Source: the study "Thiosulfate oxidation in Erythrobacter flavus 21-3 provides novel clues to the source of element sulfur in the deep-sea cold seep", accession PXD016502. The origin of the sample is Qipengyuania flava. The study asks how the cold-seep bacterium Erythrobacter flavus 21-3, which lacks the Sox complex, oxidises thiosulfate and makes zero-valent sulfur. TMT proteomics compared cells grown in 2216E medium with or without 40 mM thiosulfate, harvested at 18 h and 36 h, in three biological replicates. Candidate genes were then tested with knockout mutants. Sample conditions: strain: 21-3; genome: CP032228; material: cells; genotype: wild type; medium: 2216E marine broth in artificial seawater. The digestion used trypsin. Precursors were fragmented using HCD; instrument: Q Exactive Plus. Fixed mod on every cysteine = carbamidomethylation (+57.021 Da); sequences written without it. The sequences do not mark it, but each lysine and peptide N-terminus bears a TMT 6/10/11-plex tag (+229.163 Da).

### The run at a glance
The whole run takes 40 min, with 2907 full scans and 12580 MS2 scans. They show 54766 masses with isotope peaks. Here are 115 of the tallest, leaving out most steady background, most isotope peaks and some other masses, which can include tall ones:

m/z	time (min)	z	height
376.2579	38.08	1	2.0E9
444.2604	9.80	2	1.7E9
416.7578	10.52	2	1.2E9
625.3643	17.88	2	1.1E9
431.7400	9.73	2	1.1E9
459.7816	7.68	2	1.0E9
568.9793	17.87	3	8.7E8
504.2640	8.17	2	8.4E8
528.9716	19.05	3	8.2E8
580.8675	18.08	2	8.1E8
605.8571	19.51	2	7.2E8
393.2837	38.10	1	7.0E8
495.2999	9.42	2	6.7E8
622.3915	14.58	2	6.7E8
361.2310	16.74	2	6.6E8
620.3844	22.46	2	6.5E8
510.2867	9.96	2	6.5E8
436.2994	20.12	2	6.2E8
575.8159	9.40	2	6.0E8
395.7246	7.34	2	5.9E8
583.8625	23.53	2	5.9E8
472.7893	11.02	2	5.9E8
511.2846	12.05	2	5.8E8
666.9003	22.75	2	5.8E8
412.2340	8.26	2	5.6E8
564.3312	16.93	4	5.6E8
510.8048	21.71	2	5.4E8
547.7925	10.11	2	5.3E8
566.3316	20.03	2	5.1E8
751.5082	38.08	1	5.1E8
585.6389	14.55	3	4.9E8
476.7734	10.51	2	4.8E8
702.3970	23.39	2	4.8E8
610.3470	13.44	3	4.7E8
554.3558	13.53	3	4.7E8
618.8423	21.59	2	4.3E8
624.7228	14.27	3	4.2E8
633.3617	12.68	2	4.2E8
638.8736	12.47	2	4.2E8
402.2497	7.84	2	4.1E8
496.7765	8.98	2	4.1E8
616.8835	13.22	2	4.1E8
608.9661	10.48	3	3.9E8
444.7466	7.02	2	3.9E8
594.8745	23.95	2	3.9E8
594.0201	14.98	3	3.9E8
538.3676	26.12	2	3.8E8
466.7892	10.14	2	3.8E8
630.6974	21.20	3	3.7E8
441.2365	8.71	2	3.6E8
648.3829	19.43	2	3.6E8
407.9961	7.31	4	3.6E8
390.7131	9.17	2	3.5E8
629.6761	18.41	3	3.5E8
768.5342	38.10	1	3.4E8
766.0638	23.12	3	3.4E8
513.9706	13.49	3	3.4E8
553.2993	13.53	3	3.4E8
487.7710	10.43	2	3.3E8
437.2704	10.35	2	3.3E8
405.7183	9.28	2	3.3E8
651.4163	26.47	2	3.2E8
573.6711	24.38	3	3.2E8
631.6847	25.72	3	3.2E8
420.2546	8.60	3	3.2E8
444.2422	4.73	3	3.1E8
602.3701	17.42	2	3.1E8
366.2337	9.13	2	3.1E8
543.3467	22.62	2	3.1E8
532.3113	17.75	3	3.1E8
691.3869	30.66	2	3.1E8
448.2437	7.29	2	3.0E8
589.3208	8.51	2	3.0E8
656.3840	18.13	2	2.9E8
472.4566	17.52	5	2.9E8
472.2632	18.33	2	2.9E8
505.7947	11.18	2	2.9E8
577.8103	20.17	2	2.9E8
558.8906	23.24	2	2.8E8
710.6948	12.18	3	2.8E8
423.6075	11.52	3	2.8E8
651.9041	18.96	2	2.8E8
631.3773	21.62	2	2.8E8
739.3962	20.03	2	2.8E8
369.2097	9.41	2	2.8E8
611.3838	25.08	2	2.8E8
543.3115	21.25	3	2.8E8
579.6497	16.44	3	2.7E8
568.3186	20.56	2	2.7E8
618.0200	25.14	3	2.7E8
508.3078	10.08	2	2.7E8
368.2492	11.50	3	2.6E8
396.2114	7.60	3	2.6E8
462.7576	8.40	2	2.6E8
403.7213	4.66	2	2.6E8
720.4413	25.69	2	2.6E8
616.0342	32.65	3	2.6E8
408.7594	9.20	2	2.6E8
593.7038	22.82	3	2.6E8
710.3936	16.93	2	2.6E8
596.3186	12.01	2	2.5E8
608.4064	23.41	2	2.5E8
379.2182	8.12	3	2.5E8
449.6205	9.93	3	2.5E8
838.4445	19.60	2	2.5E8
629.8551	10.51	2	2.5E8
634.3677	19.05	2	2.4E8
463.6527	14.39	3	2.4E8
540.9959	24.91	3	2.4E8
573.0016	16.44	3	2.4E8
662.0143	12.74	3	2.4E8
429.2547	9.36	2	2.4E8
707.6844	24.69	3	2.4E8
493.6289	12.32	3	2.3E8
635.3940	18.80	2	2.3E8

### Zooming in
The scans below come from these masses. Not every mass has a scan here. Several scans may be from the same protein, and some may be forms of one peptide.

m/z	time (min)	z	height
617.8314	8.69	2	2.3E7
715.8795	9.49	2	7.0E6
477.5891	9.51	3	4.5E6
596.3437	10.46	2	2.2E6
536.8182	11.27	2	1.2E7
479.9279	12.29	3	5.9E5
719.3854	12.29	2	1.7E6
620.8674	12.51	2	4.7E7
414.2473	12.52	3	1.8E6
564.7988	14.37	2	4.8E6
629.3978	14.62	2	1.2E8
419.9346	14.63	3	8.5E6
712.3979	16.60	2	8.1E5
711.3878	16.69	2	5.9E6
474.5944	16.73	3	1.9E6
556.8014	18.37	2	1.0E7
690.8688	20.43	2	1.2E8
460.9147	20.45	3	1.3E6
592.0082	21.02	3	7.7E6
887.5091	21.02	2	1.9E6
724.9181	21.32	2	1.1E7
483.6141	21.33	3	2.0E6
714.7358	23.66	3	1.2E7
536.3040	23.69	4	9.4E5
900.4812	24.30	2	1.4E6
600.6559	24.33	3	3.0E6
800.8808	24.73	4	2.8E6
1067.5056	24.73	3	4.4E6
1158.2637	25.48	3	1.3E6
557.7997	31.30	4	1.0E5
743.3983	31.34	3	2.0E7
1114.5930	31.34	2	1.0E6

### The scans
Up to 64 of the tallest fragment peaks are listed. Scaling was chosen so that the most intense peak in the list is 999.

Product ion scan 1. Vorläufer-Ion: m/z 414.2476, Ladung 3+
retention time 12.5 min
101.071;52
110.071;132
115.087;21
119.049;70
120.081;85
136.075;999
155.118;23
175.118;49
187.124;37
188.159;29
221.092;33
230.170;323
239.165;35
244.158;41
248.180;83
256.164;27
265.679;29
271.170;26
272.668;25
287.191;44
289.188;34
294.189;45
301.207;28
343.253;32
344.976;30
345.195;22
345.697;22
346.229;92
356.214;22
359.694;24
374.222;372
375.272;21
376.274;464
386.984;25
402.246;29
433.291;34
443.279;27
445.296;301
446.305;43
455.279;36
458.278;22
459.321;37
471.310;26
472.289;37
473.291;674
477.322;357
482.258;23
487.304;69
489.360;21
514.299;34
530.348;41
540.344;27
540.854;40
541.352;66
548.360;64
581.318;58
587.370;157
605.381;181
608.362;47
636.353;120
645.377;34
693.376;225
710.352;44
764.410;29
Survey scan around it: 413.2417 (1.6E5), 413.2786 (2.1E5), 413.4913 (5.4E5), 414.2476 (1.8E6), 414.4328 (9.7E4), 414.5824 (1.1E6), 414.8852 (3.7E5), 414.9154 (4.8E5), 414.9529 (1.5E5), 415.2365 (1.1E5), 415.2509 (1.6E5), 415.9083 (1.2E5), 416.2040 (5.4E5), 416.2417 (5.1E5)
Suggested sequence: GSVYGATK - 99%
From: SDR family oxidoreductase (D0Y83_11920, A0A5P6ND02, Qipengyuania flava)
Identified fragments:
| m/z | ion |
|---|---|
| 376.27 | y1 |
| 477.32 | y2 |
| 239.17 | y2 2+ |
| 548.36 | y3 |
| 605.38 | y4 |
| 287.19 | b1 |
| 374.22 | b2 |
| 473.29 | b3 |
| 636.35 | b4 |
| 693.38 | b5 |
| 764.41 | b6 |
| 530.35 | y3-H2O |
| 265.68 | y3-H2O 2+ |
| 587.37 | y4-H2O |
| 294.19 | y4-H2O 2+ |
| 356.21 | b2-H2O |
| 455.28 | b3-H2O |
| 346.23 | a2 |
| 445.30 | a3 |
| 608.36 | a4 |
| 221.09 | int(YG) |
| 136.08 | immonium Y |
| 230.17 | intact tag |

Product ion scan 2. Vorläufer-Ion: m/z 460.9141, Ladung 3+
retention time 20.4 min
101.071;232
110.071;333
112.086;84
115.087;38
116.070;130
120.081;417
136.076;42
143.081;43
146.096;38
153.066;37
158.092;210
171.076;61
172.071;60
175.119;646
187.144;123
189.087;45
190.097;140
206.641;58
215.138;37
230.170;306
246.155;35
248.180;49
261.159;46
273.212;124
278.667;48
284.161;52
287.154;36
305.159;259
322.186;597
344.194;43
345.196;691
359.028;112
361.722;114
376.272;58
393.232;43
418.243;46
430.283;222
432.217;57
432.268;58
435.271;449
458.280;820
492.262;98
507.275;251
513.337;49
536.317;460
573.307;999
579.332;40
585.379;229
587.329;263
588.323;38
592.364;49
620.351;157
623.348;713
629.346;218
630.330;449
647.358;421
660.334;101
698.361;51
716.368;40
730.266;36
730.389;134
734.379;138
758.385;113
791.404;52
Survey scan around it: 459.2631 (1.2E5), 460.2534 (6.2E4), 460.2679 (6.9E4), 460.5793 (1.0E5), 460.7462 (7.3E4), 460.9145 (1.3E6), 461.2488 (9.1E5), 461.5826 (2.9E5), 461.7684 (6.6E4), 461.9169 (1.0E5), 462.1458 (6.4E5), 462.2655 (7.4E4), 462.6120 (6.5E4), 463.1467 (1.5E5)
Suggested sequence: DLDGQSTLFR - 99%
From: TonB-dependent receptor (D0Y83_07690, A0A5P6NAV2, Qipengyuania flava)
Identified fragments:
| m/z | ion |
|---|---|
| 175.12 | y1 |
| 322.19 | y2 |
| 435.27 | y3 |
| 536.32 | y4 |
| 623.35 | y5 |
| 345.20 | b1 |
| 458.28 | b2 |
| 573.31 | b3 |
| 630.33 | b4 |
| 758.39 | b5 |
| 158.09 | y1-NH3 |
| 305.16 | y2-NH3 |
| 418.24 | y3-NH3 |
| 734.38 | y6-NH3 |
| 791.40 | y7-NH3 |
| 430.28 | a2 |
| 730.39 | a5 |
| 171.08 | int(ST-H2O) |
| 187.14 | int(TL-CO) |
| 189.09 | int(ST) |
| 215.14 | int(TL) |
| 261.16 | int(LF) |
| 101.07 | immonium Q |
| 112.09 | immonium R-NH3 |
| 120.08 | immonium F |
| 230.17 | intact tag |

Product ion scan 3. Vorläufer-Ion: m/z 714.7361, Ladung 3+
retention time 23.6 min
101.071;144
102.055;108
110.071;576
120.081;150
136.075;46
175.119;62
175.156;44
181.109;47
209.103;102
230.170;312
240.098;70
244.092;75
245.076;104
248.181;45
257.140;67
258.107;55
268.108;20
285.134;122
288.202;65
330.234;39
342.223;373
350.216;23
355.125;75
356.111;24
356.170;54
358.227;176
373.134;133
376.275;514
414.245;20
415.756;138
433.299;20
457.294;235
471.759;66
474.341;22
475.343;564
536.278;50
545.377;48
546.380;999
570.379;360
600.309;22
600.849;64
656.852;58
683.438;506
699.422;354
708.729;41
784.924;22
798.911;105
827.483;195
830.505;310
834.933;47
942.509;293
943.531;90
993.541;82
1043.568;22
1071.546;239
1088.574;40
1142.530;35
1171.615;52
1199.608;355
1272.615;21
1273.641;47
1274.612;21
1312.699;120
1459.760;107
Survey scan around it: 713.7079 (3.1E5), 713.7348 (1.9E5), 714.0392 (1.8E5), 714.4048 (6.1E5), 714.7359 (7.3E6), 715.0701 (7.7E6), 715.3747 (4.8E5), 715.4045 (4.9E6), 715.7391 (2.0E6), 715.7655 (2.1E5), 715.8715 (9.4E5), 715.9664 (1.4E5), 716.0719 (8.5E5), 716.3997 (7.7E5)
Suggested sequence: QVLEQDEQIFHAVK - 99%
From: Flagellar motor protein MotA (motA1, A0A3T1CKY7, Qipengyuania flava)
Identified fragments:
| m/z | ion |
|---|---|
| 376.28 | y1 |
| 475.34 | y2 |
| 546.38 | y3 |
| 683.44 | y4 |
| 342.22 | y4 2+ |
| 830.51 | y5 |
| 415.76 | y5 2+ |
| 600.85 | y8 2+ |
| 358.23 | b1 |
| 457.29 | b2 |
| 570.38 | b3 |
| 699.42 | b4 |
| 827.48 | b5 |
| 942.51 | b6 |
| 1071.55 | b7 |
| 1199.61 | b8 |
| 1312.70 | b9 |
| 1459.76 | b10 |
| 798.91 | b11 2+ |
| 330.23 | a1 |
| 1171.62 | a8 |
| 708.73 | precursor-H2O 3+ |
| 181.11 | int(HA-CO) |
| 209.10 | int(HA) |
| 240.10 | int(EQ-H2O) |
| 244.09 | int(QD) |
| 245.08 | int(DE) |
| 257.14 | int(FH-CO) |
| 258.11 | int(EQ) |
| 285.13 | int(FH) |
| 355.13 | int(EQD-H2O) |
| 356.17 | int(FHA) |
| 373.13 | int(EQD) |
| 101.07 | immonium Q |
| 102.06 | immonium E |
| 110.07 | immonium H |
| 120.08 | immonium F |
| 230.17 | intact tag |

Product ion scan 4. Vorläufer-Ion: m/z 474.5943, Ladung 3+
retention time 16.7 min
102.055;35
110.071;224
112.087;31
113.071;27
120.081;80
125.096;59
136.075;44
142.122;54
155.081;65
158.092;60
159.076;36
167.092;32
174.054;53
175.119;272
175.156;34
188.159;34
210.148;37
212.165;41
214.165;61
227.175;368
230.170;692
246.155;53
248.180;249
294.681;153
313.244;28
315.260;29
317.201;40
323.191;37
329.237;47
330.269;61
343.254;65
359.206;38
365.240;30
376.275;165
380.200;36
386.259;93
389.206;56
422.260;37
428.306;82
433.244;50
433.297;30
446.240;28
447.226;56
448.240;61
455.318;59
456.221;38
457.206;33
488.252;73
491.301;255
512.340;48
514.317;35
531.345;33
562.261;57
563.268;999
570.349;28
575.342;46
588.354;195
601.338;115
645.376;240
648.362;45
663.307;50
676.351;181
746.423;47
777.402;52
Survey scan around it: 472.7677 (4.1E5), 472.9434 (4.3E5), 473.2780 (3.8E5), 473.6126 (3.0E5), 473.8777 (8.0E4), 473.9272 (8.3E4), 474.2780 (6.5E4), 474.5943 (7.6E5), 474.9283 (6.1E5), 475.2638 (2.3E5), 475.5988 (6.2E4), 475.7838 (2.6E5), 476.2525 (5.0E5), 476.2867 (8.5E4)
Suggested sequence: SMDITGPKD - 99%
From: TetR family transcriptional regulator (EKJ_12830, A0A3T1CHG7, Qipengyuania flava)
Identified fragments:
| m/z | ion |
|---|---|
| 491.30 | y2 |
| 246.16 | y2 2+ |
| 588.35 | y3 |
| 294.68 | y3 2+ |
| 645.38 | y4 |
| 323.19 | y4 2+ |
| 746.42 | y5 |
| 317.20 | b1 |
| 448.24 | b2 |
| 563.27 | b3 |
| 676.35 | b4 |
| 777.40 | b5 |
| 570.35 | y3-H2O |
| 512.34 | int(GPK) |
| 230.17 | intact tag |

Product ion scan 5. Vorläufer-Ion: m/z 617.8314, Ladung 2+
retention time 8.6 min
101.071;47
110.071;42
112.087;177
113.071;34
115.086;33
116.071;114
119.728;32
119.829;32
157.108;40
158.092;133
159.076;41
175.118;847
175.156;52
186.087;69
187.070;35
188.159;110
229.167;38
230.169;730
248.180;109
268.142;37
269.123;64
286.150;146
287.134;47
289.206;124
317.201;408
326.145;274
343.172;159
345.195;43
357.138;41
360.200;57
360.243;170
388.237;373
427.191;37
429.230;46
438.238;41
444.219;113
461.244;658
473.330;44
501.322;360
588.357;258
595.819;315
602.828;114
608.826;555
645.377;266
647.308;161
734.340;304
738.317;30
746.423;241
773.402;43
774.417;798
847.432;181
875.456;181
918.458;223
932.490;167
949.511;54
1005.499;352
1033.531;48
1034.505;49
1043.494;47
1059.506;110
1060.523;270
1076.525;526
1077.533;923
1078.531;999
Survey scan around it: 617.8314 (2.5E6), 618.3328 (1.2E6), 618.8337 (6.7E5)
Suggested sequence: SALSGETGQR - 99%
From: histidine kinase (D0Y83_01205, A0A5P6N7P9, Qipengyuania flava)
Identified fragments:
| m/z | ion |
|---|---|
| 175.12 | y1 |
| 360.20 | y3 |
| 461.24 | y4 |
| 647.31 | y6 |
| 734.34 | y7 |
| 847.43 | y8 |
| 918.46 | y9 |
| 317.20 | b1 |
| 388.24 | b2 |
| 501.32 | b3 |
| 588.36 | b4 |
| 645.38 | b5 |
| 774.42 | b6 |
| 875.46 | b7 |
| 932.49 | b8 |
| 157.11 | y1-H2O |
| 158.09 | y1-NH3 |
| 286.15 | y2-NH3 |
| 343.17 | y3-NH3 |
| 444.22 | y4-NH3 |
| 287.13 | y5-NH3 2+ |
| 289.21 | a1 |
| 360.24 | a2 |
| 473.33 | a3 |
| 746.42 | a6 |
| 608.83 | precursor-H2O 2+ |
| 159.08 | int(TG) |
| 186.09 | int(GQ) |
| 187.07 | int(GE) |
| 101.07 | immonium Q |
| 112.09 | immonium R-NH3 |
| 230.17 | intact tag |

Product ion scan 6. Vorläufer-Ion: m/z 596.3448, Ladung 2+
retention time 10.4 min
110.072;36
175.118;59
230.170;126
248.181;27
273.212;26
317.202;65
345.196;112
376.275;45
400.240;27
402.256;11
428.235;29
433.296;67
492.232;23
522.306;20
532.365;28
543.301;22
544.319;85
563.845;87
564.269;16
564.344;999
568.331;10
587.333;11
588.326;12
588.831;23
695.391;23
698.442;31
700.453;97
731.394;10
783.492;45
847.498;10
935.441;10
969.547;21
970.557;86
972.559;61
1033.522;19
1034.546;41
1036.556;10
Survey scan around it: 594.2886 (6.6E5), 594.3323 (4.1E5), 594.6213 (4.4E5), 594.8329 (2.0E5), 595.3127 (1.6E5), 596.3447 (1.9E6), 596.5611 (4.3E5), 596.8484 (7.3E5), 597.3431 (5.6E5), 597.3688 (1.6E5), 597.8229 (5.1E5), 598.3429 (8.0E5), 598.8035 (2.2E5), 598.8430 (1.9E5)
Suggested sequence: DM(ox)PAVGK - 99%
From: Polysaccharide export protein (D0Y83_11625, A0A222EUP5, Qipengyuania flava)
Identified fragments:
| m/z | ion |
|---|---|
| 376.28 | y1 |
| 433.30 | y2 |
| 532.37 | y3 |
| 700.45 | y5 |
| 345.20 | b1 |
| 492.23 | b2 |
| 783.49 | y6-CH4SO |
| 428.24 | b2-CH4SO |
| 695.39 | b5-CH4SO |
| 317.20 | a1 |
| 564.34 | precursor-CH4SO 2+ |
| 587.33 | precursor-H2O 2+ |
| 230.17 | intact tag |

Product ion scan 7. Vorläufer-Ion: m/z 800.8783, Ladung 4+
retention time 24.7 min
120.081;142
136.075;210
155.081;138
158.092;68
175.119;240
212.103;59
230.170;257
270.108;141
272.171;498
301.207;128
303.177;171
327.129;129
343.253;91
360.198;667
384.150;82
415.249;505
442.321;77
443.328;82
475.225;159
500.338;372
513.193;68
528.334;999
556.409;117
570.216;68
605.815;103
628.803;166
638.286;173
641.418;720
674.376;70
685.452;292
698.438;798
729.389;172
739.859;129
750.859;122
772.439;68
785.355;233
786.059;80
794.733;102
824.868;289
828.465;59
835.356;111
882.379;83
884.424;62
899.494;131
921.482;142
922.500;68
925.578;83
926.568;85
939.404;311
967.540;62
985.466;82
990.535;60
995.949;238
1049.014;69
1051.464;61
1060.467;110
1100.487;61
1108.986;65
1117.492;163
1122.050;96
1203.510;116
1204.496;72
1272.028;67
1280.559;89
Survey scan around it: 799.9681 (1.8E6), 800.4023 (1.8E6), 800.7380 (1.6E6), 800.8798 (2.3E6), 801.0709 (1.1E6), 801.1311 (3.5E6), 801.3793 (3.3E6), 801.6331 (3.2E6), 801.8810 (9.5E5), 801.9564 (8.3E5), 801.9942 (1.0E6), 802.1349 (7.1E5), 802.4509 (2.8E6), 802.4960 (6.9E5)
Suggested sequence: ANILGPGDNELNDNYDRDTVFYDAGGR - 99%
From: TonB-dependent receptor (D0Y83_07690, A0A5P6NAV2, Qipengyuania flava)
Identified fragments:
| m/z | ion |
|---|---|
| 175.12 | y1 |
| 360.20 | y4 |
| 475.23 | y5 |
| 638.29 | y6 |
| 785.36 | y7 |
| 884.42 | y8 |
| 985.47 | y9 |
| 628.80 | y11 2+ |
| 824.87 | y14 2+ |
| 882.38 | y15 2+ |
| 939.40 | y16 2+ |
| 995.95 | y17 2+ |
| 1060.47 | y18 2+ |
| 1117.49 | y19 2+ |
| 1203.51 | y21 2+ |
| 1280.56 | y23 2+ |
| 301.21 | b1 |
| 415.25 | b2 |
| 528.33 | b3 |
| 641.42 | b4 |
| 698.44 | b5 |
| 967.54 | b8 |
| 158.09 | y1-NH3 |
| 1051.46 | y18-H2O 2+ |
| 1272.03 | y23-NH3 2+ |
| 500.34 | a3 |
| 155.08 | int(GP) |
| 212.10 | int(GPG) |
| 270.11 | int(PGD) |
| 327.13 | int(GPGD) |
| 384.15 | int(PGDN) |
| 513.19 | int(PGDNE) |
| 120.08 | immonium F |
| 136.08 | immonium Y |
| 230.17 | intact tag |

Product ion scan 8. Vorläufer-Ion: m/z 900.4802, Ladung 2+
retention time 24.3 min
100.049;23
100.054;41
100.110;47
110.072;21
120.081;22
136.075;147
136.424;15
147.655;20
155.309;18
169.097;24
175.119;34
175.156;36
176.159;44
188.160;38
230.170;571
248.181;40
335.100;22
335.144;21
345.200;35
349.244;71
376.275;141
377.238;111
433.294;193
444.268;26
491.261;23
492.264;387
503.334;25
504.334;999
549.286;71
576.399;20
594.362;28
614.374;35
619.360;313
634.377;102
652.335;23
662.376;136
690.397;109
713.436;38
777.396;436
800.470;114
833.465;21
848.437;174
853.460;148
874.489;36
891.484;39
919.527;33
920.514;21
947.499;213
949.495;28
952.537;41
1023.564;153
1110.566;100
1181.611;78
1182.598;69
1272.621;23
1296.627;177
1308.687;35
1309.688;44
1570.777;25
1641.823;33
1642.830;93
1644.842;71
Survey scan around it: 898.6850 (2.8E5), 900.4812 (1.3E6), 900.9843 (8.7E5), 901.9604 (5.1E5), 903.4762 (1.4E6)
Suggested sequence: FDGIDAVYAN(deam)AGK - 99%
From: SDR family oxidoreductase (D0Y83_11920, A0A5P6ND02, Qipengyuania flava)
Identified fragments:
| m/z | ion |
|---|---|
| 376.28 | y1 |
| 433.29 | y2 |
| 504.33 | y3 |
| 619.36 | y4 |
| 690.40 | y5 |
| 853.46 | y6 |
| 952.54 | y7 |
| 1023.56 | y8 |
| 1308.69 | y11 |
| 377.24 | b1 |
| 492.26 | b2 |
| 549.29 | b3 |
| 662.38 | b4 |
| 777.40 | b5 |
| 848.44 | b6 |
| 947.50 | b7 |
| 1110.57 | b8 |
| 1181.61 | b9 |
| 1296.63 | b10 |
| 349.24 | a1 |
| 634.38 | a4 |
| 891.48 | precursor-H2O 2+ |
| 120.08 | immonium F |
| 136.08 | immonium Y |
| 230.17 | intact tag |
| 1309.69 | y11 13C |

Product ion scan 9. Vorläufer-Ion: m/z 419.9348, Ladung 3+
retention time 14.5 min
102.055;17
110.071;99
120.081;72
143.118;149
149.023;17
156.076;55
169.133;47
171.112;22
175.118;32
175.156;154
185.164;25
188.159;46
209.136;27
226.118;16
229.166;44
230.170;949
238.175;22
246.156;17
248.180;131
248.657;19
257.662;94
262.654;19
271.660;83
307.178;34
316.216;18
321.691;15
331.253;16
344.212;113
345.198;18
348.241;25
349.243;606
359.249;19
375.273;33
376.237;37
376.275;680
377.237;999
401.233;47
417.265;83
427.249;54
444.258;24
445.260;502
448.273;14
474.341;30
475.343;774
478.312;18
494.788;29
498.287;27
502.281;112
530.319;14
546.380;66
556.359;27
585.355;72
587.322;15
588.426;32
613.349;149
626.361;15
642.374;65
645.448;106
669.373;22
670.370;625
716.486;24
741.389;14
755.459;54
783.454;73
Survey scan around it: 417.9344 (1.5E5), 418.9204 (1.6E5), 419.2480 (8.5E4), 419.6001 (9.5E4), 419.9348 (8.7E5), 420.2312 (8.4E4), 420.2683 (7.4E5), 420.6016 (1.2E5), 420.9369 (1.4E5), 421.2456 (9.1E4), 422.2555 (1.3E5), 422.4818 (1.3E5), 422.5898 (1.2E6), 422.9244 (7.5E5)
Suggested sequence: NTPAGIVK - 99%
From: TonB-dependent receptor (D0Y83_07690, A0A5P6NAV2, Qipengyuania flava)
Identified fragments:
| m/z | ion |
|---|---|
| 376.28 | y1 |
| 475.34 | y2 |
| 238.18 | y2 2+ |
| 588.43 | y3 |
| 645.45 | y4 |
| 716.49 | y5 |
| 344.21 | b1 |
| 445.26 | b2 |
| 613.35 | b4 |
| 670.37 | b5 |
| 783.45 | b6 |
| 359.25 | y1-NH3 |
| 427.25 | b2-H2O |
| 316.22 | a1 |
| 417.27 | a2 |
| 585.36 | a4 |
| 642.37 | a5 |
| 755.46 | a6 |
| 143.12 | int(GI-CO) |
| 171.11 | int(GI) |
| 226.12 | int(PAG) |
| 230.17 | intact tag |

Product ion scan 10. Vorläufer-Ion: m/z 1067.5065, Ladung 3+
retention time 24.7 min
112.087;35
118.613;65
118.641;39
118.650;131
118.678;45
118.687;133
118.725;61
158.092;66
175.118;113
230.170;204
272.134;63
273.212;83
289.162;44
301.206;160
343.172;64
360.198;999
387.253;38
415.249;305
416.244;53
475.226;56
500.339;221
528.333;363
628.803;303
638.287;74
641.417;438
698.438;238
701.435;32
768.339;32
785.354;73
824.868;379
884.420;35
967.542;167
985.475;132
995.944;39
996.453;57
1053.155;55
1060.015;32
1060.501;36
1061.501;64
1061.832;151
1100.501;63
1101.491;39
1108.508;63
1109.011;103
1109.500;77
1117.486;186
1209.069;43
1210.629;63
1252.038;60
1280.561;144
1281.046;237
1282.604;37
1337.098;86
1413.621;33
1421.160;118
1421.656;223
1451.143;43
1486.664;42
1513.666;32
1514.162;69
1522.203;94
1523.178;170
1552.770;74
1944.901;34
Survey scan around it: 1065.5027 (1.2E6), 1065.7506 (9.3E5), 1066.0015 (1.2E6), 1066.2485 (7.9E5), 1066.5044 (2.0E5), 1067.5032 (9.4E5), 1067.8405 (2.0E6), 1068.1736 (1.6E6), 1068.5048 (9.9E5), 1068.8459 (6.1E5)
Same neutral mass as scan 7, at another charge and at about the same time. Shared peaks include that scan's y7, y8, y9, y11 2+, y14 2+, y17 2+, y19 2+ and y23 2+.
Suggested sequence: ANILGPGDNELNDNYDRDTVFYDAGGR - 99%
From: TonB-dependent receptor (D0Y83_07690, A0A5P6NAV2, Qipengyuania flava)
Identified fragments:
| m/z | ion |
|---|---|
| 175.12 | y1 |
| 289.16 | y3 |
| 360.20 | y4 |
| 475.23 | y5 |
| 638.29 | y6 |
| 785.35 | y7 |
| 884.42 | y8 |
| 985.48 | y9 |
| 1100.50 | y10 |
| 628.80 | y11 2+ |
| 824.87 | y14 2+ |
| 995.94 | y17 2+ |
| 1117.49 | y19 2+ |
| 1252.04 | y22 2+ |
| 1280.56 | y23 2+ |
| 1337.10 | y24 2+ |
| 301.21 | b1 |
| 415.25 | b2 |
| 528.33 | b3 |
| 641.42 | b4 |
| 698.44 | b5 |
| 967.54 | b8 |
| 1210.63 | b10 |
| 1552.77 | b13 |
| 1944.90 | b16 |
| 1421.16 | b23 2+ |
| 158.09 | y1-NH3 |
| 272.13 | y3-NH3 |
| 343.17 | y4-NH3 |
| 273.21 | a1 |
| 387.25 | a2 |
| 500.34 | a3 |
| 1061.50 | precursor-H2O 3+ |
| 1061.83 | precursor-NH3 3+ |
| 112.09 | immonium R-NH3 |
| 230.17 | intact tag |
| 996.45 | y17 2+ 13C |
| 1421.66 | b23 2+ 13C |

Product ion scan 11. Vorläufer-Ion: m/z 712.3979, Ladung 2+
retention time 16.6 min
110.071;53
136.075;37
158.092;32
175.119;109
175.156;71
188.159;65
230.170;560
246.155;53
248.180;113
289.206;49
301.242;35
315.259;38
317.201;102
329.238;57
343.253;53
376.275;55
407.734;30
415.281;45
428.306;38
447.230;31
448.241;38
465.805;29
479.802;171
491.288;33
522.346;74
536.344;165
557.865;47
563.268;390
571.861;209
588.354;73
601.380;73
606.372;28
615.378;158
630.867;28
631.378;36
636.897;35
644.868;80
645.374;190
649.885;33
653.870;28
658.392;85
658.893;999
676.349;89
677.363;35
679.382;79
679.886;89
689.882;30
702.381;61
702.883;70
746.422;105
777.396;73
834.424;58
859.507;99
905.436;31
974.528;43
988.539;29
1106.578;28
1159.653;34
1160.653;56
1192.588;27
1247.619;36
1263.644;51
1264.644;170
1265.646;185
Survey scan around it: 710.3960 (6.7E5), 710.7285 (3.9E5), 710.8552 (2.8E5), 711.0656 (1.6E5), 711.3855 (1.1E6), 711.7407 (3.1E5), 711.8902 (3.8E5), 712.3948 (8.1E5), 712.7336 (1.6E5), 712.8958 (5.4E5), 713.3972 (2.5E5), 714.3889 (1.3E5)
Suggested sequence: SMDITGPKD at M+2 - 90%
From: TetR family transcriptional regulator (EKJ_12830, A0A3T1CHG7, Qipengyuania flava)
Identified fragments:
| m/z | ion |
|---|---|
| 588.35 | y3 |
| 645.37 | y4 |
| 746.42 | y5 |
| 859.51 | y6 |
| 974.53 | y7 |
| 317.20 | b1 |
| 448.24 | b2 |
| 563.27 | b3 |
| 676.35 | b4 |
| 777.40 | b5 |
| 834.42 | b6 |
| 644.87 | b8 2+ |
| 289.21 | a1 |
| 702.38 | precursor-H2O 2+ |
| 230.17 | intact tag |
| 702.88 | precursor-H2O 2+ 13C |

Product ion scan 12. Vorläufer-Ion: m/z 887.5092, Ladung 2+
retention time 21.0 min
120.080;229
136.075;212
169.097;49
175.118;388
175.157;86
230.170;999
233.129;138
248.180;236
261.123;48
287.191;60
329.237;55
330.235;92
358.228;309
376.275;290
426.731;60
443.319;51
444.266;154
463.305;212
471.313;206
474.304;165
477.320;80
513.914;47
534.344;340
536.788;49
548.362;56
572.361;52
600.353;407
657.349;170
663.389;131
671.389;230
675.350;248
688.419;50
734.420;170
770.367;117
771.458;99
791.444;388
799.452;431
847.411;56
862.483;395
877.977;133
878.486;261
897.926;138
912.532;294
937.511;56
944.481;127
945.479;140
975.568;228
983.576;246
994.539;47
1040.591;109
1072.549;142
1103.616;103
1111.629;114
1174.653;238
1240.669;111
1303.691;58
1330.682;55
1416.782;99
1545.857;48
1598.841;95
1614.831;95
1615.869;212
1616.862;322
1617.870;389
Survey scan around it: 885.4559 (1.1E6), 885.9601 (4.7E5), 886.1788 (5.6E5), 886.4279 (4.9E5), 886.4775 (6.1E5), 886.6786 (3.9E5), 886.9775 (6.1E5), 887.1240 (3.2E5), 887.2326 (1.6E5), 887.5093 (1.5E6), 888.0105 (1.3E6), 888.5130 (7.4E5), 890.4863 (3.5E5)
Suggested sequence: GALEAQLAGAEASK - 99%
From: HlyD family secretion protein (D0Y83_04730, A0A5P6N9F8, Qipengyuania flava)
Identified fragments:
| m/z | ion |
|---|---|
| 376.28 | y1 |
| 463.31 | y2 |
| 534.34 | y3 |
| 663.39 | y4 |
| 734.42 | y5 |
| 791.44 | y6 |
| 862.48 | y7 |
| 975.57 | y8 |
| 1103.62 | y9 |
| 1174.65 | y10 |
| 1303.69 | y11 |
| 1416.78 | y12 |
| 287.19 | b1 |
| 358.23 | b2 |
| 471.31 | b3 |
| 600.35 | b4 |
| 671.39 | b5 |
| 799.45 | b6 |
| 912.53 | b7 |
| 983.58 | b8 |
| 1040.59 | b9 |
| 1111.63 | b10 |
| 1240.67 | b11 |
| 330.24 | a2 |
| 443.32 | a3 |
| 572.36 | a4 |
| 771.46 | a6 |
| 230.17 | intact tag |

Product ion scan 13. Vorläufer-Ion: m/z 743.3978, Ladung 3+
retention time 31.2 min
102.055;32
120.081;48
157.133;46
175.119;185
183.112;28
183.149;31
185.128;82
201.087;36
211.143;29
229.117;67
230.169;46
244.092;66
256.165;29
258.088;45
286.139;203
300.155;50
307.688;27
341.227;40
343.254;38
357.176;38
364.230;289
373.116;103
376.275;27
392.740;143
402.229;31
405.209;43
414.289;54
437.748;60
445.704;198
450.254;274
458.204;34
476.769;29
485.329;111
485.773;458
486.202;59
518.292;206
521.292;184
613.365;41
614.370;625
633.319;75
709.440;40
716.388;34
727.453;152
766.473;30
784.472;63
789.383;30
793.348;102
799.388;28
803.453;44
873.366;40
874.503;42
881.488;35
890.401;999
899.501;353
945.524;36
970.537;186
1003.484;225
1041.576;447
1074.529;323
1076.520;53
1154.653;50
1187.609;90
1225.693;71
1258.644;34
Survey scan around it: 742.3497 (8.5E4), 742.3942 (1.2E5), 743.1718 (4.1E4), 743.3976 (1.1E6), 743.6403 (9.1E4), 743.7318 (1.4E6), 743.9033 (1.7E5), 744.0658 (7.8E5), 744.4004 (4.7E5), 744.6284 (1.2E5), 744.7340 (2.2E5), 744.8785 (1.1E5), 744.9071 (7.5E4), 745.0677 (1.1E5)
Suggested sequence: LAAELGDAALALPCDITER - 99%
From: SDR family oxidoreductase (D0Y83_11920, A0A5P6ND02, Qipengyuania flava)
Identified fragments:
| m/z | ion |
|---|---|
| 175.12 | y1 |
| 405.21 | y3 |
| 518.29 | y4 |
| 633.32 | y5 |
| 793.35 | y6 |
| 890.40 | y7 |
| 445.70 | y7 2+ |
| 1003.48 | y8 |
| 1074.53 | y9 |
| 1187.61 | y10 |
| 1258.64 | y11 |
| 343.25 | b1 |
| 414.29 | b2 |
| 485.33 | b3 |
| 614.37 | b4 |
| 727.45 | b5 |
| 784.47 | b6 |
| 899.50 | b7 |
| 970.54 | b8 |
| 1041.58 | b9 |
| 1154.65 | b10 |
| 1225.69 | b11 |
| 709.44 | b5-H2O |
| 881.49 | b7-H2O |
| 157.13 | int(AL-CO) |
| 183.15 | int(LP-CO) |
| 185.13 | int(AL) |
| 201.09 | int(AE) |
| 211.14 | int(LP) |
| 229.12 | int(DI) |
| 244.09 | int(GDA) |
| 256.17 | int(AAL) |
| 258.09 | int(PC) |
| 286.14 | int(LGD) |
| 300.16 | int(ELG) |
| 357.18 | int(LGDA) |
| 373.12 | int(PCD) |
| 486.20 | int(LPCD) |
| 102.06 | immonium E |
| 230.17 | intact tag |

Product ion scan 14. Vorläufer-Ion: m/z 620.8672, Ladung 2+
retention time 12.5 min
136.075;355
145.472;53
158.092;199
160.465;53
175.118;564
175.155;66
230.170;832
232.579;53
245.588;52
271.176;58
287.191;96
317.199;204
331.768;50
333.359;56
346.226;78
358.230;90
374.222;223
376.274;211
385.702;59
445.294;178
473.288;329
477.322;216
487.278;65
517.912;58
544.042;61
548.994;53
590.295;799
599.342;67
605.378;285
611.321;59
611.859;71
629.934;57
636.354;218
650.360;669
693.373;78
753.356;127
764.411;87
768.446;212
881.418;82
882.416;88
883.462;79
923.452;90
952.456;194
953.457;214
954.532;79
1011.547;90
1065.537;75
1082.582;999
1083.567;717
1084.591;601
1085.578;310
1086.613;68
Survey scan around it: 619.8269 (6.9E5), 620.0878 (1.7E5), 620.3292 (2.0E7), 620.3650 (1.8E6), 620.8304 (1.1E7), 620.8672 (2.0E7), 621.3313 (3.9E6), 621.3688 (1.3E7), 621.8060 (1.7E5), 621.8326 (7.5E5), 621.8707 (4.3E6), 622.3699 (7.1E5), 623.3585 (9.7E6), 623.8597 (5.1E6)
Same neutral mass as scan 1, in a different charge state and at about the same time. The peaks in common include that scan's b2, b3, b4, b5, b6, y1, y2 and y4.
Suggested sequence: GSVYGATK - 99%
From: SDR family oxidoreductase (D0Y83_11920, A0A5P6ND02, Qipengyuania flava)
Identified fragments:
| m/z | ion |
|---|---|
| 376.27 | y1 |
| 477.32 | y2 |
| 605.38 | y4 |
| 768.45 | y5 |
| 954.53 | y7 |
| 287.19 | b1 |
| 374.22 | b2 |
| 473.29 | b3 |
| 636.35 | b4 |
| 693.37 | b5 |
| 764.41 | b6 |
| 346.23 | a2 |
| 445.29 | a3 |
| 611.86 | precursor-H2O 2+ |
| 136.08 | immonium Y |
| 230.17 | intact tag |
Likely co-fragmented peptide: STGDYQALR, charge 2, m/z 620.33; its peaks: y1 175.12, b4 590.30, y5 650.36, b5 753.36, b6 881.42, y8 923.45, b7 952.46, b8 1065.54

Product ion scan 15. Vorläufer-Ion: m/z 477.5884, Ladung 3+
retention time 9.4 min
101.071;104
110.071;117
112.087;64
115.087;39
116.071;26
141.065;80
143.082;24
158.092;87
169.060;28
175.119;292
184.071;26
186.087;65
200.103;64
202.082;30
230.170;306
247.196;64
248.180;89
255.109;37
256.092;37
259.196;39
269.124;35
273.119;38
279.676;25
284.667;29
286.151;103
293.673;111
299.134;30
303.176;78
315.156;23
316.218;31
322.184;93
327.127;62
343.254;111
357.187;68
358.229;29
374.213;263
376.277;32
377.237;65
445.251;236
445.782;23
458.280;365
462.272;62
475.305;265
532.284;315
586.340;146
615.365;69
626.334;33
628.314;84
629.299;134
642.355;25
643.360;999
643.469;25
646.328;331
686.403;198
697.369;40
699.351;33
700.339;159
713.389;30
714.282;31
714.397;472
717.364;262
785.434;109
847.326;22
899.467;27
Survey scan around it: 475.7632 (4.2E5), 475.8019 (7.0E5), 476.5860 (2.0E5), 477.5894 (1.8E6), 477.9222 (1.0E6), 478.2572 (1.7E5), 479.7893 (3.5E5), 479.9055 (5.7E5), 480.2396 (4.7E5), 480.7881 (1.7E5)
Suggested sequence: LDQGAANSAAQR - 99%
From: HlyD family secretion protein (D0Y83_04730, A0A5P6N9F8, Qipengyuania flava)
Identified fragments:
| m/z | ion |
|---|---|
| 175.12 | y1 |
| 303.18 | y2 |
| 374.21 | y3 |
| 445.25 | y4 |
| 532.28 | y5 |
| 646.33 | y6 |
| 717.36 | y7 |
| 343.25 | b1 |
| 458.28 | b2 |
| 586.34 | b3 |
| 643.36 | b4 |
| 714.40 | b5 |
| 785.43 | b6 |
| 158.09 | y1-NH3 |
| 286.15 | y2-NH3 |
| 357.19 | y3-NH3 |
| 628.31 | y6-H2O |
| 629.30 | y6-NH3 |
| 315.16 | y6-NH3 2+ |
| 699.35 | y7-H2O |
| 700.34 | y7-NH3 |
| 626.33 | b4-NH3 |
| 697.37 | b5-NH3 |
| 615.37 | a4 |
| 686.40 | a5 |
| 115.09 | int(AA-CO) |
| 143.08 | int(AA) |
| 184.07 | int(NS-H2O) |
| 186.09 | int(QG) |
| 200.10 | int(AQ) |
| 202.08 | int(NS) |
| 255.11 | int(ANS-H2O) |
| 273.12 | int(ANS) |
| 101.07 | immonium Q |
| 112.09 | immonium R-NH3 |
| 230.17 | intact tag |

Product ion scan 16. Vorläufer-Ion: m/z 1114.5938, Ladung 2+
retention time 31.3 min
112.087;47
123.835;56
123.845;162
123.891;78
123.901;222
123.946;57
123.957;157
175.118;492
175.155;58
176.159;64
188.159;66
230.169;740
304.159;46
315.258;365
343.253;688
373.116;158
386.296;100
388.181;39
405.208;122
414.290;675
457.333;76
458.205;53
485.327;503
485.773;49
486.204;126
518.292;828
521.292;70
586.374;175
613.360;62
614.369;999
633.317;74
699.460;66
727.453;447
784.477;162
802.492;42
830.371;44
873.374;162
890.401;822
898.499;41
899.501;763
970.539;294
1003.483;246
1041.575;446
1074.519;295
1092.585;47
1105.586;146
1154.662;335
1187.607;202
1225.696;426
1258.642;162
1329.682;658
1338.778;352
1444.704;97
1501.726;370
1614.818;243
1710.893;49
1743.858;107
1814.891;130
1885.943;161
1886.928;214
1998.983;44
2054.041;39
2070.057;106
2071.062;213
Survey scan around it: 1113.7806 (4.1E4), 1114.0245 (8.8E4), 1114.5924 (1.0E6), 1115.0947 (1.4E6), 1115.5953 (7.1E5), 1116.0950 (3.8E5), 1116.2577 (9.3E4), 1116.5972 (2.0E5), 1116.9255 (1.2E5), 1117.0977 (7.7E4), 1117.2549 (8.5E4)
Same neutral mass as scan 13, at another charge and at about the same time. Recurring here: scan 13's y3, y4, y5, y7, y8, y9, y10 and y11.
Suggested sequence: LAAELGDAALALPCDITER - 99%
From: SDR family oxidoreductase (D0Y83_11920, A0A5P6ND02, Qipengyuania flava)
Identified fragments:
| m/z | ion |
|---|---|
| 175.12 | y1 |
| 304.16 | y2 |
| 405.21 | y3 |
| 518.29 | y4 |
| 633.32 | y5 |
| 890.40 | y7 |
| 1003.48 | y8 |
| 1074.52 | y9 |
| 1187.61 | y10 |
| 1258.64 | y11 |
| 1329.68 | y12 |
| 1444.70 | y13 |
| 1501.73 | y14 |
| 1614.82 | y15 |
| 1743.86 | y16 |
| 1814.89 | y17 |
| 1885.94 | y18 |
| 343.25 | b1 |
| 414.29 | b2 |
| 485.33 | b3 |
| 614.37 | b4 |
| 727.45 | b5 |
| 784.48 | b6 |
| 899.50 | b7 |
| 970.54 | b8 |
| 1041.58 | b9 |
| 1154.66 | b10 |
| 1225.70 | b11 |
| 1338.78 | b12 |
| 1710.89 | b15 |
| 388.18 | y3-NH3 |
| 873.37 | y7-NH3 |
| 315.26 | a1 |
| 386.30 | a2 |
| 457.33 | a3 |
| 586.37 | a4 |
| 699.46 | a5 |
| 1105.59 | precursor-H2O 2+ |
| 373.12 | int(PCD) |
| 112.09 | immonium R-NH3 |
| 230.17 | intact tag |

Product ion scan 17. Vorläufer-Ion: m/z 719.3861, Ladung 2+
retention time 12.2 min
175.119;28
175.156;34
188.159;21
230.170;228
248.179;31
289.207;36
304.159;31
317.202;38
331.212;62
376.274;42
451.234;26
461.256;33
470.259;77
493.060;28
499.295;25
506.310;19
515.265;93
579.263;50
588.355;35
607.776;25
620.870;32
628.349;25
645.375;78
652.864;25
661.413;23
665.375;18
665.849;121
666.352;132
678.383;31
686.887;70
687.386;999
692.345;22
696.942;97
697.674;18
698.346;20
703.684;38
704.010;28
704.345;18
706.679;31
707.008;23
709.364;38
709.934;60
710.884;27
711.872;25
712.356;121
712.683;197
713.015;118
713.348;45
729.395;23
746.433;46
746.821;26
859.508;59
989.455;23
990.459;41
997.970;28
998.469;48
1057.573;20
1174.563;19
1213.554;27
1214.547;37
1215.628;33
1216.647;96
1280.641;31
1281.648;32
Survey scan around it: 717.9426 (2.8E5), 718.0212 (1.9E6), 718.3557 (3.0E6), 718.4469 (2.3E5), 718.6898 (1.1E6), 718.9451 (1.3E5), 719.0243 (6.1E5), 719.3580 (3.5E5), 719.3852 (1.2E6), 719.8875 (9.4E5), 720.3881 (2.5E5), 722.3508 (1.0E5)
Compared with scan 4, the neutral mass is about 16.00 Da heavier. Shared peaks include scan 4's b1, y3 and y4. Moved by the same mass: scan 4's b3 to 579.26, b4 to 692.35.
Suggested sequence: SM(ox)DITGPKD - 90%
From: TetR family transcriptional regulator (EKJ_12830, A0A3T1CHG7, Qipengyuania flava)
Identified fragments:
| m/z | ion |
|---|---|
| 588.36 | y3 |
| 645.38 | y4 |
| 859.51 | y6 |
| 317.20 | b1 |
| 579.26 | b3 |
| 692.35 | b4 |
| 652.86 | b8 2+ |
| 628.35 | y4-NH3 |
| 729.40 | y5-NH3 |
| 1057.57 | y8-CH4SO |
| 515.27 | b3-CH4SO |
| 289.21 | a1 |
| 687.39 | precursor-CH4SO 2+ |
| 230.17 | intact tag |

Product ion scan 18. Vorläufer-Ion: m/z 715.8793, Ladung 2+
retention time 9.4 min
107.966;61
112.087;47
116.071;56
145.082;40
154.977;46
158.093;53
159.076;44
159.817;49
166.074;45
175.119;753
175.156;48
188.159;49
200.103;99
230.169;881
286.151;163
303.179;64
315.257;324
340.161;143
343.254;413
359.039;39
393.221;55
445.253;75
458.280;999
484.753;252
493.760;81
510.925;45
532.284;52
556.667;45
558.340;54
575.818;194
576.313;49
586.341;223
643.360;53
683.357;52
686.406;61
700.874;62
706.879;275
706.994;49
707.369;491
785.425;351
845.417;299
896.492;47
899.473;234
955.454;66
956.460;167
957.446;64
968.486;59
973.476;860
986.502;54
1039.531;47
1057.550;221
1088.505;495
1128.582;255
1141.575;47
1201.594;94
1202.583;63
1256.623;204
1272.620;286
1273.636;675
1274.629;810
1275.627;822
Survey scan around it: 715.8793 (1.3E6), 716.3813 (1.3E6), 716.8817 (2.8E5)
Same neutral mass as scan 15, at another charge and at about the same time. The peaks in common include that scan's b2, b3, b4, b6, y1, y2, y4 and y5.
Suggested sequence: LDQGAANSAAQR - 99%
From: HlyD family secretion protein (D0Y83_04730, A0A5P6N9F8, Qipengyuania flava)
Identified fragments:
| m/z | ion |
|---|---|
| 175.12 | y1 |
| 303.18 | y2 |
| 445.25 | y4 |
| 532.28 | y5 |
| 845.42 | y9 |
| 973.48 | y10 |
| 1088.51 | y11 |
| 343.25 | b1 |
| 458.28 | b2 |
| 586.34 | b3 |
| 643.36 | b4 |
| 785.43 | b6 |
| 899.47 | b7 |
| 986.50 | b8 |
| 1057.55 | b9 |
| 1128.58 | b10 |
| 1256.62 | b11 |
| 158.09 | y1-NH3 |
| 286.15 | y2-NH3 |
| 955.45 | y10-H2O |
| 956.46 | y10-NH3 |
| 968.49 | b8-H2O |
| 1039.53 | b9-H2O |
| 315.26 | a1 |
| 558.34 | a3 |
| 706.88 | precursor-H2O 2+ |
| 707.37 | precursor-NH3 2+ |
| 159.08 | int(SA) |
| 200.10 | int(AQ) |
| 112.09 | immonium R-NH3 |
| 230.17 | intact tag |

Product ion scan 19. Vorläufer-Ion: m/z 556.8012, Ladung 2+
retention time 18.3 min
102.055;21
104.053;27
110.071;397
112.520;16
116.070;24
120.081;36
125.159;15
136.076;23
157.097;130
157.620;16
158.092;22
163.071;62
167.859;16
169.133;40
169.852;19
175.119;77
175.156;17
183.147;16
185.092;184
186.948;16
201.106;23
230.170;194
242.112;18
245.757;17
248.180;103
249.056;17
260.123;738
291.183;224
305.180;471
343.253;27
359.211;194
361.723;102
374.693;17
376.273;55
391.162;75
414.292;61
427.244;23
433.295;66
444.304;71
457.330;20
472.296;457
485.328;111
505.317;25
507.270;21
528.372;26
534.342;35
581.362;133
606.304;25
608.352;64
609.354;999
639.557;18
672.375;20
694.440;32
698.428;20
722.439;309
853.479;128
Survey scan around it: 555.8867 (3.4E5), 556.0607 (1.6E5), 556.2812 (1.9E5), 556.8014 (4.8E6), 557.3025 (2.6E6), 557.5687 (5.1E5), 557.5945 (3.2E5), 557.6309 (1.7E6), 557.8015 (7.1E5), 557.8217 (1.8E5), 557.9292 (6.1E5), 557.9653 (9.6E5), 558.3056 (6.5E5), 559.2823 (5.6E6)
Suggested sequence: EIHIMPSG - 99%
From: SDR family oxidoreductase (D0Y83_11920, A0A5P6ND02, Qipengyuania flava)
Identified fragments:
| m/z | ion |
|---|---|
| 163.07 | y2 |
| 260.12 | y3 |
| 391.16 | y4 |
| 359.21 | b1 |
| 472.30 | b2 |
| 609.35 | b3 |
| 722.44 | b4 |
| 361.72 | b4 2+ |
| 853.48 | b5 |
| 427.24 | b5 2+ |
| 242.11 | y3-H2O |
| 444.30 | a2 |
| 581.36 | a3 |
| 694.44 | a4 |
| 157.10 | int(PS-CO) |
| 185.09 | int(PS) |
| 102.06 | immonium E |
| 104.05 | immonium M |
| 110.07 | immonium H |
| 230.17 | intact tag |

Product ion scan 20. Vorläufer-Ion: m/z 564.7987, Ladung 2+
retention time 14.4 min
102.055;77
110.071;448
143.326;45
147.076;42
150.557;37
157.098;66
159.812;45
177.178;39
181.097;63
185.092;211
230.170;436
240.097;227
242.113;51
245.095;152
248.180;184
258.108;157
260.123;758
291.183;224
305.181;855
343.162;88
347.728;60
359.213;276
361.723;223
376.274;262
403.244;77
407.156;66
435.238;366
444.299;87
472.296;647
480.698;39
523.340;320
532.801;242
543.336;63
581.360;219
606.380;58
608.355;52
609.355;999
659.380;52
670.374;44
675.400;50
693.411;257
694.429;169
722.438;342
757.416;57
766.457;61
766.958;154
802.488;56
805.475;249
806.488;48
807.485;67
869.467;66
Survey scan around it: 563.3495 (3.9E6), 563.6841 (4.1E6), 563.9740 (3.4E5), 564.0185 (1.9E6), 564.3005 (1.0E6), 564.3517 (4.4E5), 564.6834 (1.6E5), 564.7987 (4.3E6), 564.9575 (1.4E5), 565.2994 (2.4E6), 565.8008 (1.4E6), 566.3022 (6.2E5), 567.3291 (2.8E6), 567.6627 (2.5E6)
Against scan 19, this peptide measures about 16.00 Da heavier. Recurring here: scan 19's b1, b2, b3, b4, b4 2+ and y3. Moved by the same mass, divided by the ion's charge: scan 19's b5 to 869.47, b5 2+ to 435.24, y4 to 407.16.
Suggested sequence: EIHIM(ox)PSG - 99%
From: SDR family oxidoreductase (D0Y83_11920, A0A5P6ND02, Qipengyuania flava)
Identified fragments:
| m/z | ion |
|---|---|
| 260.12 | y3 |
| 407.16 | y4 |
| 359.21 | b1 |
| 472.30 | b2 |
| 609.36 | b3 |
| 722.44 | b4 |
| 361.72 | b4 2+ |
| 869.47 | b5 |
| 435.24 | b5 2+ |
| 242.11 | y3-H2O |
| 343.16 | y4-CH4SO |
| 805.48 | b5-CH4SO |
| 444.30 | a2 |
| 581.36 | a3 |
| 532.80 | precursor-CH4SO 2+ |
| 157.10 | int(PS-CO) |
| 185.09 | int(PS) |
| 245.10 | int(M(ox)P) |
| 102.06 | immonium E |
| 110.07 | immonium H |
| 230.17 | intact tag |

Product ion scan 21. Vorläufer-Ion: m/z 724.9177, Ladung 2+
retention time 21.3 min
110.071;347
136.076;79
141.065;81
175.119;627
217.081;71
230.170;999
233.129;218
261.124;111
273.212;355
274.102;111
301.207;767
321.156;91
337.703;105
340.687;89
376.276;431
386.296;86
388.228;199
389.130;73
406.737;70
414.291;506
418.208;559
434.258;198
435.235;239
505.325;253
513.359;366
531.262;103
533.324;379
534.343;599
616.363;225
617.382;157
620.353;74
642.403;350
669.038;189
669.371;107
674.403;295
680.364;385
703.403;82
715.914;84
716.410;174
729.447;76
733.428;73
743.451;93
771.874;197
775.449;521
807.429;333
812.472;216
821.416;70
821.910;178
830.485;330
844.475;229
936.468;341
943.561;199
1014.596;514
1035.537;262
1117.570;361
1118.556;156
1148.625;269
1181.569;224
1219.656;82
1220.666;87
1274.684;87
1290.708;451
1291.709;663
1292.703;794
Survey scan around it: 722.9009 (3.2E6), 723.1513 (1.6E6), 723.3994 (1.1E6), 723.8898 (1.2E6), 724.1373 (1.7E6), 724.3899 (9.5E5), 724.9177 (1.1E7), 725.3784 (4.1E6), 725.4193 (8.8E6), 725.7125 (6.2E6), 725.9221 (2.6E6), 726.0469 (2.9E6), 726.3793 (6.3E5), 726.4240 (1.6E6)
Suggested sequence: ALVETSLAPYR - 99%
From: histidine kinase (D0Y83_01205, A0A5P6N7P9, Qipengyuania flava)
Identified fragments:
| m/z | ion |
|---|---|
| 175.12 | y1 |
| 435.24 | y3 |
| 807.43 | y7 |
| 936.47 | y8 |
| 1035.54 | y9 |
| 1148.63 | y10 |
| 301.21 | b1 |
| 414.29 | b2 |
| 513.36 | b3 |
| 642.40 | b4 |
| 743.45 | b5 |
| 830.49 | b6 |
| 943.56 | b7 |
| 1014.60 | b8 |
| 321.16 | y2-NH3 |
| 418.21 | y3-NH3 |
| 812.47 | b6-H2O |
| 273.21 | a1 |
| 386.30 | a2 |
| 715.91 | precursor-H2O 2+ |
| 716.41 | precursor-NH3 2+ |
| 233.13 | int(PY-CO) |
| 261.12 | int(PY) |
| 136.08 | immonium Y |
| 230.17 | intact tag |

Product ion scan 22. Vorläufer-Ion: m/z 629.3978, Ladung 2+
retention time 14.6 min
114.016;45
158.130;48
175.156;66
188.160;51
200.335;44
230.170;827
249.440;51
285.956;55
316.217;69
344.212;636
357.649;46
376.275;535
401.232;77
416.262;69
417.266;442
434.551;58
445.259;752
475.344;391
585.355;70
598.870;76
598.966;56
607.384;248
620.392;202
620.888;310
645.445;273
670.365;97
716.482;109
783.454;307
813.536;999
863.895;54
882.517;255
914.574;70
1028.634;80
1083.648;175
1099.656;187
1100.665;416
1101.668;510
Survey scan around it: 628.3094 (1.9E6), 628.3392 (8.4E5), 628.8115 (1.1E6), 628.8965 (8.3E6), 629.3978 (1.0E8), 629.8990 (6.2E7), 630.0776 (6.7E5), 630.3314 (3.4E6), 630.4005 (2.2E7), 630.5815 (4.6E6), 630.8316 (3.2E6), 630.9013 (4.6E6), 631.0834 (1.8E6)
The same neutral mass as scan 9, in a different charge state and at about the same time. The peaks in common include that scan's b1, b2, b5, b6, y1, y2, y4 and y5.
Suggested sequence: NTPAGIVK - 99%
From: TonB-dependent receptor (D0Y83_07690, A0A5P6NAV2, Qipengyuania flava)
Identified fragments:
| m/z | ion |
|---|---|
| 376.28 | y1 |
| 475.34 | y2 |
| 645.45 | y4 |
| 716.48 | y5 |
| 813.54 | y6 |
| 914.57 | y7 |
| 344.21 | b1 |
| 445.26 | b2 |
| 670.37 | b5 |
| 783.45 | b6 |
| 882.52 | b7 |
| 316.22 | a1 |
| 417.27 | a2 |
| 620.39 | precursor-H2O 2+ |
| 620.89 | precursor-NH3 2+ |
| 230.17 | intact tag |

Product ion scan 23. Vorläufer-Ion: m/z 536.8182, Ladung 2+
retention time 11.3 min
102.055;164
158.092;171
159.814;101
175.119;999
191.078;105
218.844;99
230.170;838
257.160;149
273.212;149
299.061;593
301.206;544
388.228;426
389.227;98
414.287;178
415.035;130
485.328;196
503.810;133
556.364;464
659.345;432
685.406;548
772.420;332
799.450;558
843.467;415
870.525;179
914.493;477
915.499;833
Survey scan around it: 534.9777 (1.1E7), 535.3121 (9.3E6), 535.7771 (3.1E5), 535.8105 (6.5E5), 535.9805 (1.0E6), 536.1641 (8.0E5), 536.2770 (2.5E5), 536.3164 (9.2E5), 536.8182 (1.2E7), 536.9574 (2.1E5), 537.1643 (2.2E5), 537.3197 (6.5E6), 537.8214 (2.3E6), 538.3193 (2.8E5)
Suggested sequence: AIAAENVR - 99%
From: HlyD family secretion protein (D0Y83_04730, A0A5P6N9F8, Qipengyuania flava)
Identified fragments:
| m/z | ion |
|---|---|
| 175.12 | y1 |
| 388.23 | y3 |
| 659.35 | y6 |
| 772.42 | y7 |
| 301.21 | b1 |
| 414.29 | b2 |
| 485.33 | b3 |
| 556.36 | b4 |
| 685.41 | b5 |
| 799.45 | b6 |
| 158.09 | y1-NH3 |
| 257.16 | y2-NH3 |
| 273.21 | a1 |
| 102.06 | immonium E |
| 230.17 | intact tag |

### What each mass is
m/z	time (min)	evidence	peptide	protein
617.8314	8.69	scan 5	SALSGETGQR	histidine kinase (A0A5P6N7P9)
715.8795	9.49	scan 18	LDQGAANSAAQR	HlyD family secretion protein (A0A5P6N9F8)
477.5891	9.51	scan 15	LDQGAANSAAQR	HlyD family secretion protein (A0A5P6N9F8)
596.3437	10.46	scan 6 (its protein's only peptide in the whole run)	DM(ox)PAVGK	Polysaccharide export protein (A0A222EUP5) (rests on one peptide)
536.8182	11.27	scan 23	AIAAENVR	HlyD family secretion protein (A0A5P6N9F8)
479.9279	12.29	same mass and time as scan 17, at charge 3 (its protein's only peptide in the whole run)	SM(ox)DITGPKD	TetR family transcriptional regulator (A0A3T1CHG7) (rests on one peptide)
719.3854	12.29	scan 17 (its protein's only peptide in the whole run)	SM(ox)DITGPKD	TetR family transcriptional regulator (A0A3T1CHG7) (rests on one peptide)
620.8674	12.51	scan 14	GSVYGATK	SDR family oxidoreductase (A0A5P6ND02)
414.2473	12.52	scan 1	GSVYGATK	SDR family oxidoreductase (A0A5P6ND02)
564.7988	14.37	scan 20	EIHIM(ox)PSG	SDR family oxidoreductase (A0A5P6ND02)
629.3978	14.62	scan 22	NTPAGIVK	TonB-dependent receptor (A0A5P6NAV2)
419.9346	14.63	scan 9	NTPAGIVK	TonB-dependent receptor (A0A5P6NAV2)
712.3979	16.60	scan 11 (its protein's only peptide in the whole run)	SMDITGPKD at M+2	TetR family transcriptional regulator (A0A3T1CHG7) (rests on one peptide)
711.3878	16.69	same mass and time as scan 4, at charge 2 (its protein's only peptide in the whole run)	SMDITGPKD	TetR family transcriptional regulator (A0A3T1CHG7) (rests on one peptide)
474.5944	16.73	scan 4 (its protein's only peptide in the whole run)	SMDITGPKD	TetR family transcriptional regulator (A0A3T1CHG7) (rests on one peptide)
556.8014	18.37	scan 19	EIHIMPSG	SDR family oxidoreductase (A0A5P6ND02)
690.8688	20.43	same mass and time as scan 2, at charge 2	DLDGQSTLFR	TonB-dependent receptor (A0A5P6NAV2)
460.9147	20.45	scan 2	DLDGQSTLFR	TonB-dependent receptor (A0A5P6NAV2)
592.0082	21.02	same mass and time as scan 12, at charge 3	GALEAQLAGAEASK	HlyD family secretion protein (A0A5P6N9F8)
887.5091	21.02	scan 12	GALEAQLAGAEASK	HlyD family secretion protein (A0A5P6N9F8)
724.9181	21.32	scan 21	ALVETSLAPYR	histidine kinase (A0A5P6N7P9)
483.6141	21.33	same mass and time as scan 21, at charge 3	ALVETSLAPYR	histidine kinase (A0A5P6N7P9)
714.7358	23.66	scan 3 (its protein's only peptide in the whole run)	QVLEQDEQIFHAVK	motA1 (rests on one peptide)
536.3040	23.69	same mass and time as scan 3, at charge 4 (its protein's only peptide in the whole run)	QVLEQDEQIFHAVK	motA1 (rests on one peptide)
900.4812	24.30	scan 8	FDGIDAVYAN(deam)AGK	SDR family oxidoreductase (A0A5P6ND02)
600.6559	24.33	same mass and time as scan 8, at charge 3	FDGIDAVYAN(deam)AGK	SDR family oxidoreductase (A0A5P6ND02)
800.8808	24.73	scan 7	ANILGPGDNELNDNYDRDTVFYDAGGR	TonB-dependent receptor (A0A5P6NAV2)
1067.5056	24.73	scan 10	ANILGPGDNELNDNYDRDTVFYDAGGR	TonB-dependent receptor (A0A5P6NAV2)
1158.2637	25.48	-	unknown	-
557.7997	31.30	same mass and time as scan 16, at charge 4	LAAELGDAALALPCDITER	SDR family oxidoreductase (A0A5P6ND02)
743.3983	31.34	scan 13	LAAELGDAALALPCDITER	SDR family oxidoreductase (A0A5P6ND02)
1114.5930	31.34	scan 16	LAAELGDAALALPCDITER	SDR family oxidoreductase (A0A5P6ND02)

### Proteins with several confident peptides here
- Scans 1, 8, 13, 14, 16, 19 and 20: 4 peptides of SDR family oxidoreductase (D0Y83_11920, A0A5P6ND02, Qipengyuania flava). These scans cover residues 42-60, 74-86, 144-151 and 216-223 of its 223 residues.
- Scans 2, 7, 9, 10 and 22: 3 peptides of TonB-dependent receptor (D0Y83_07690, A0A5P6NAV2, Qipengyuania flava). These scans cover residues 162-169 and 264-300 of its 745 residues.
- Scans 5 and 21: 2 peptides of histidine kinase (D0Y83_01205, A0A5P6N7P9, Qipengyuania flava). These scans cover residues 50-59 and 288-298 of its 410 residues.
- Scans 12, 15, 18 and 23: 3 peptides of HlyD family secretion protein (D0Y83_04730, A0A5P6N9F8, Qipengyuania flava). These scans cover residues 123-134, 211-218 and 225-238 of its 379 residues.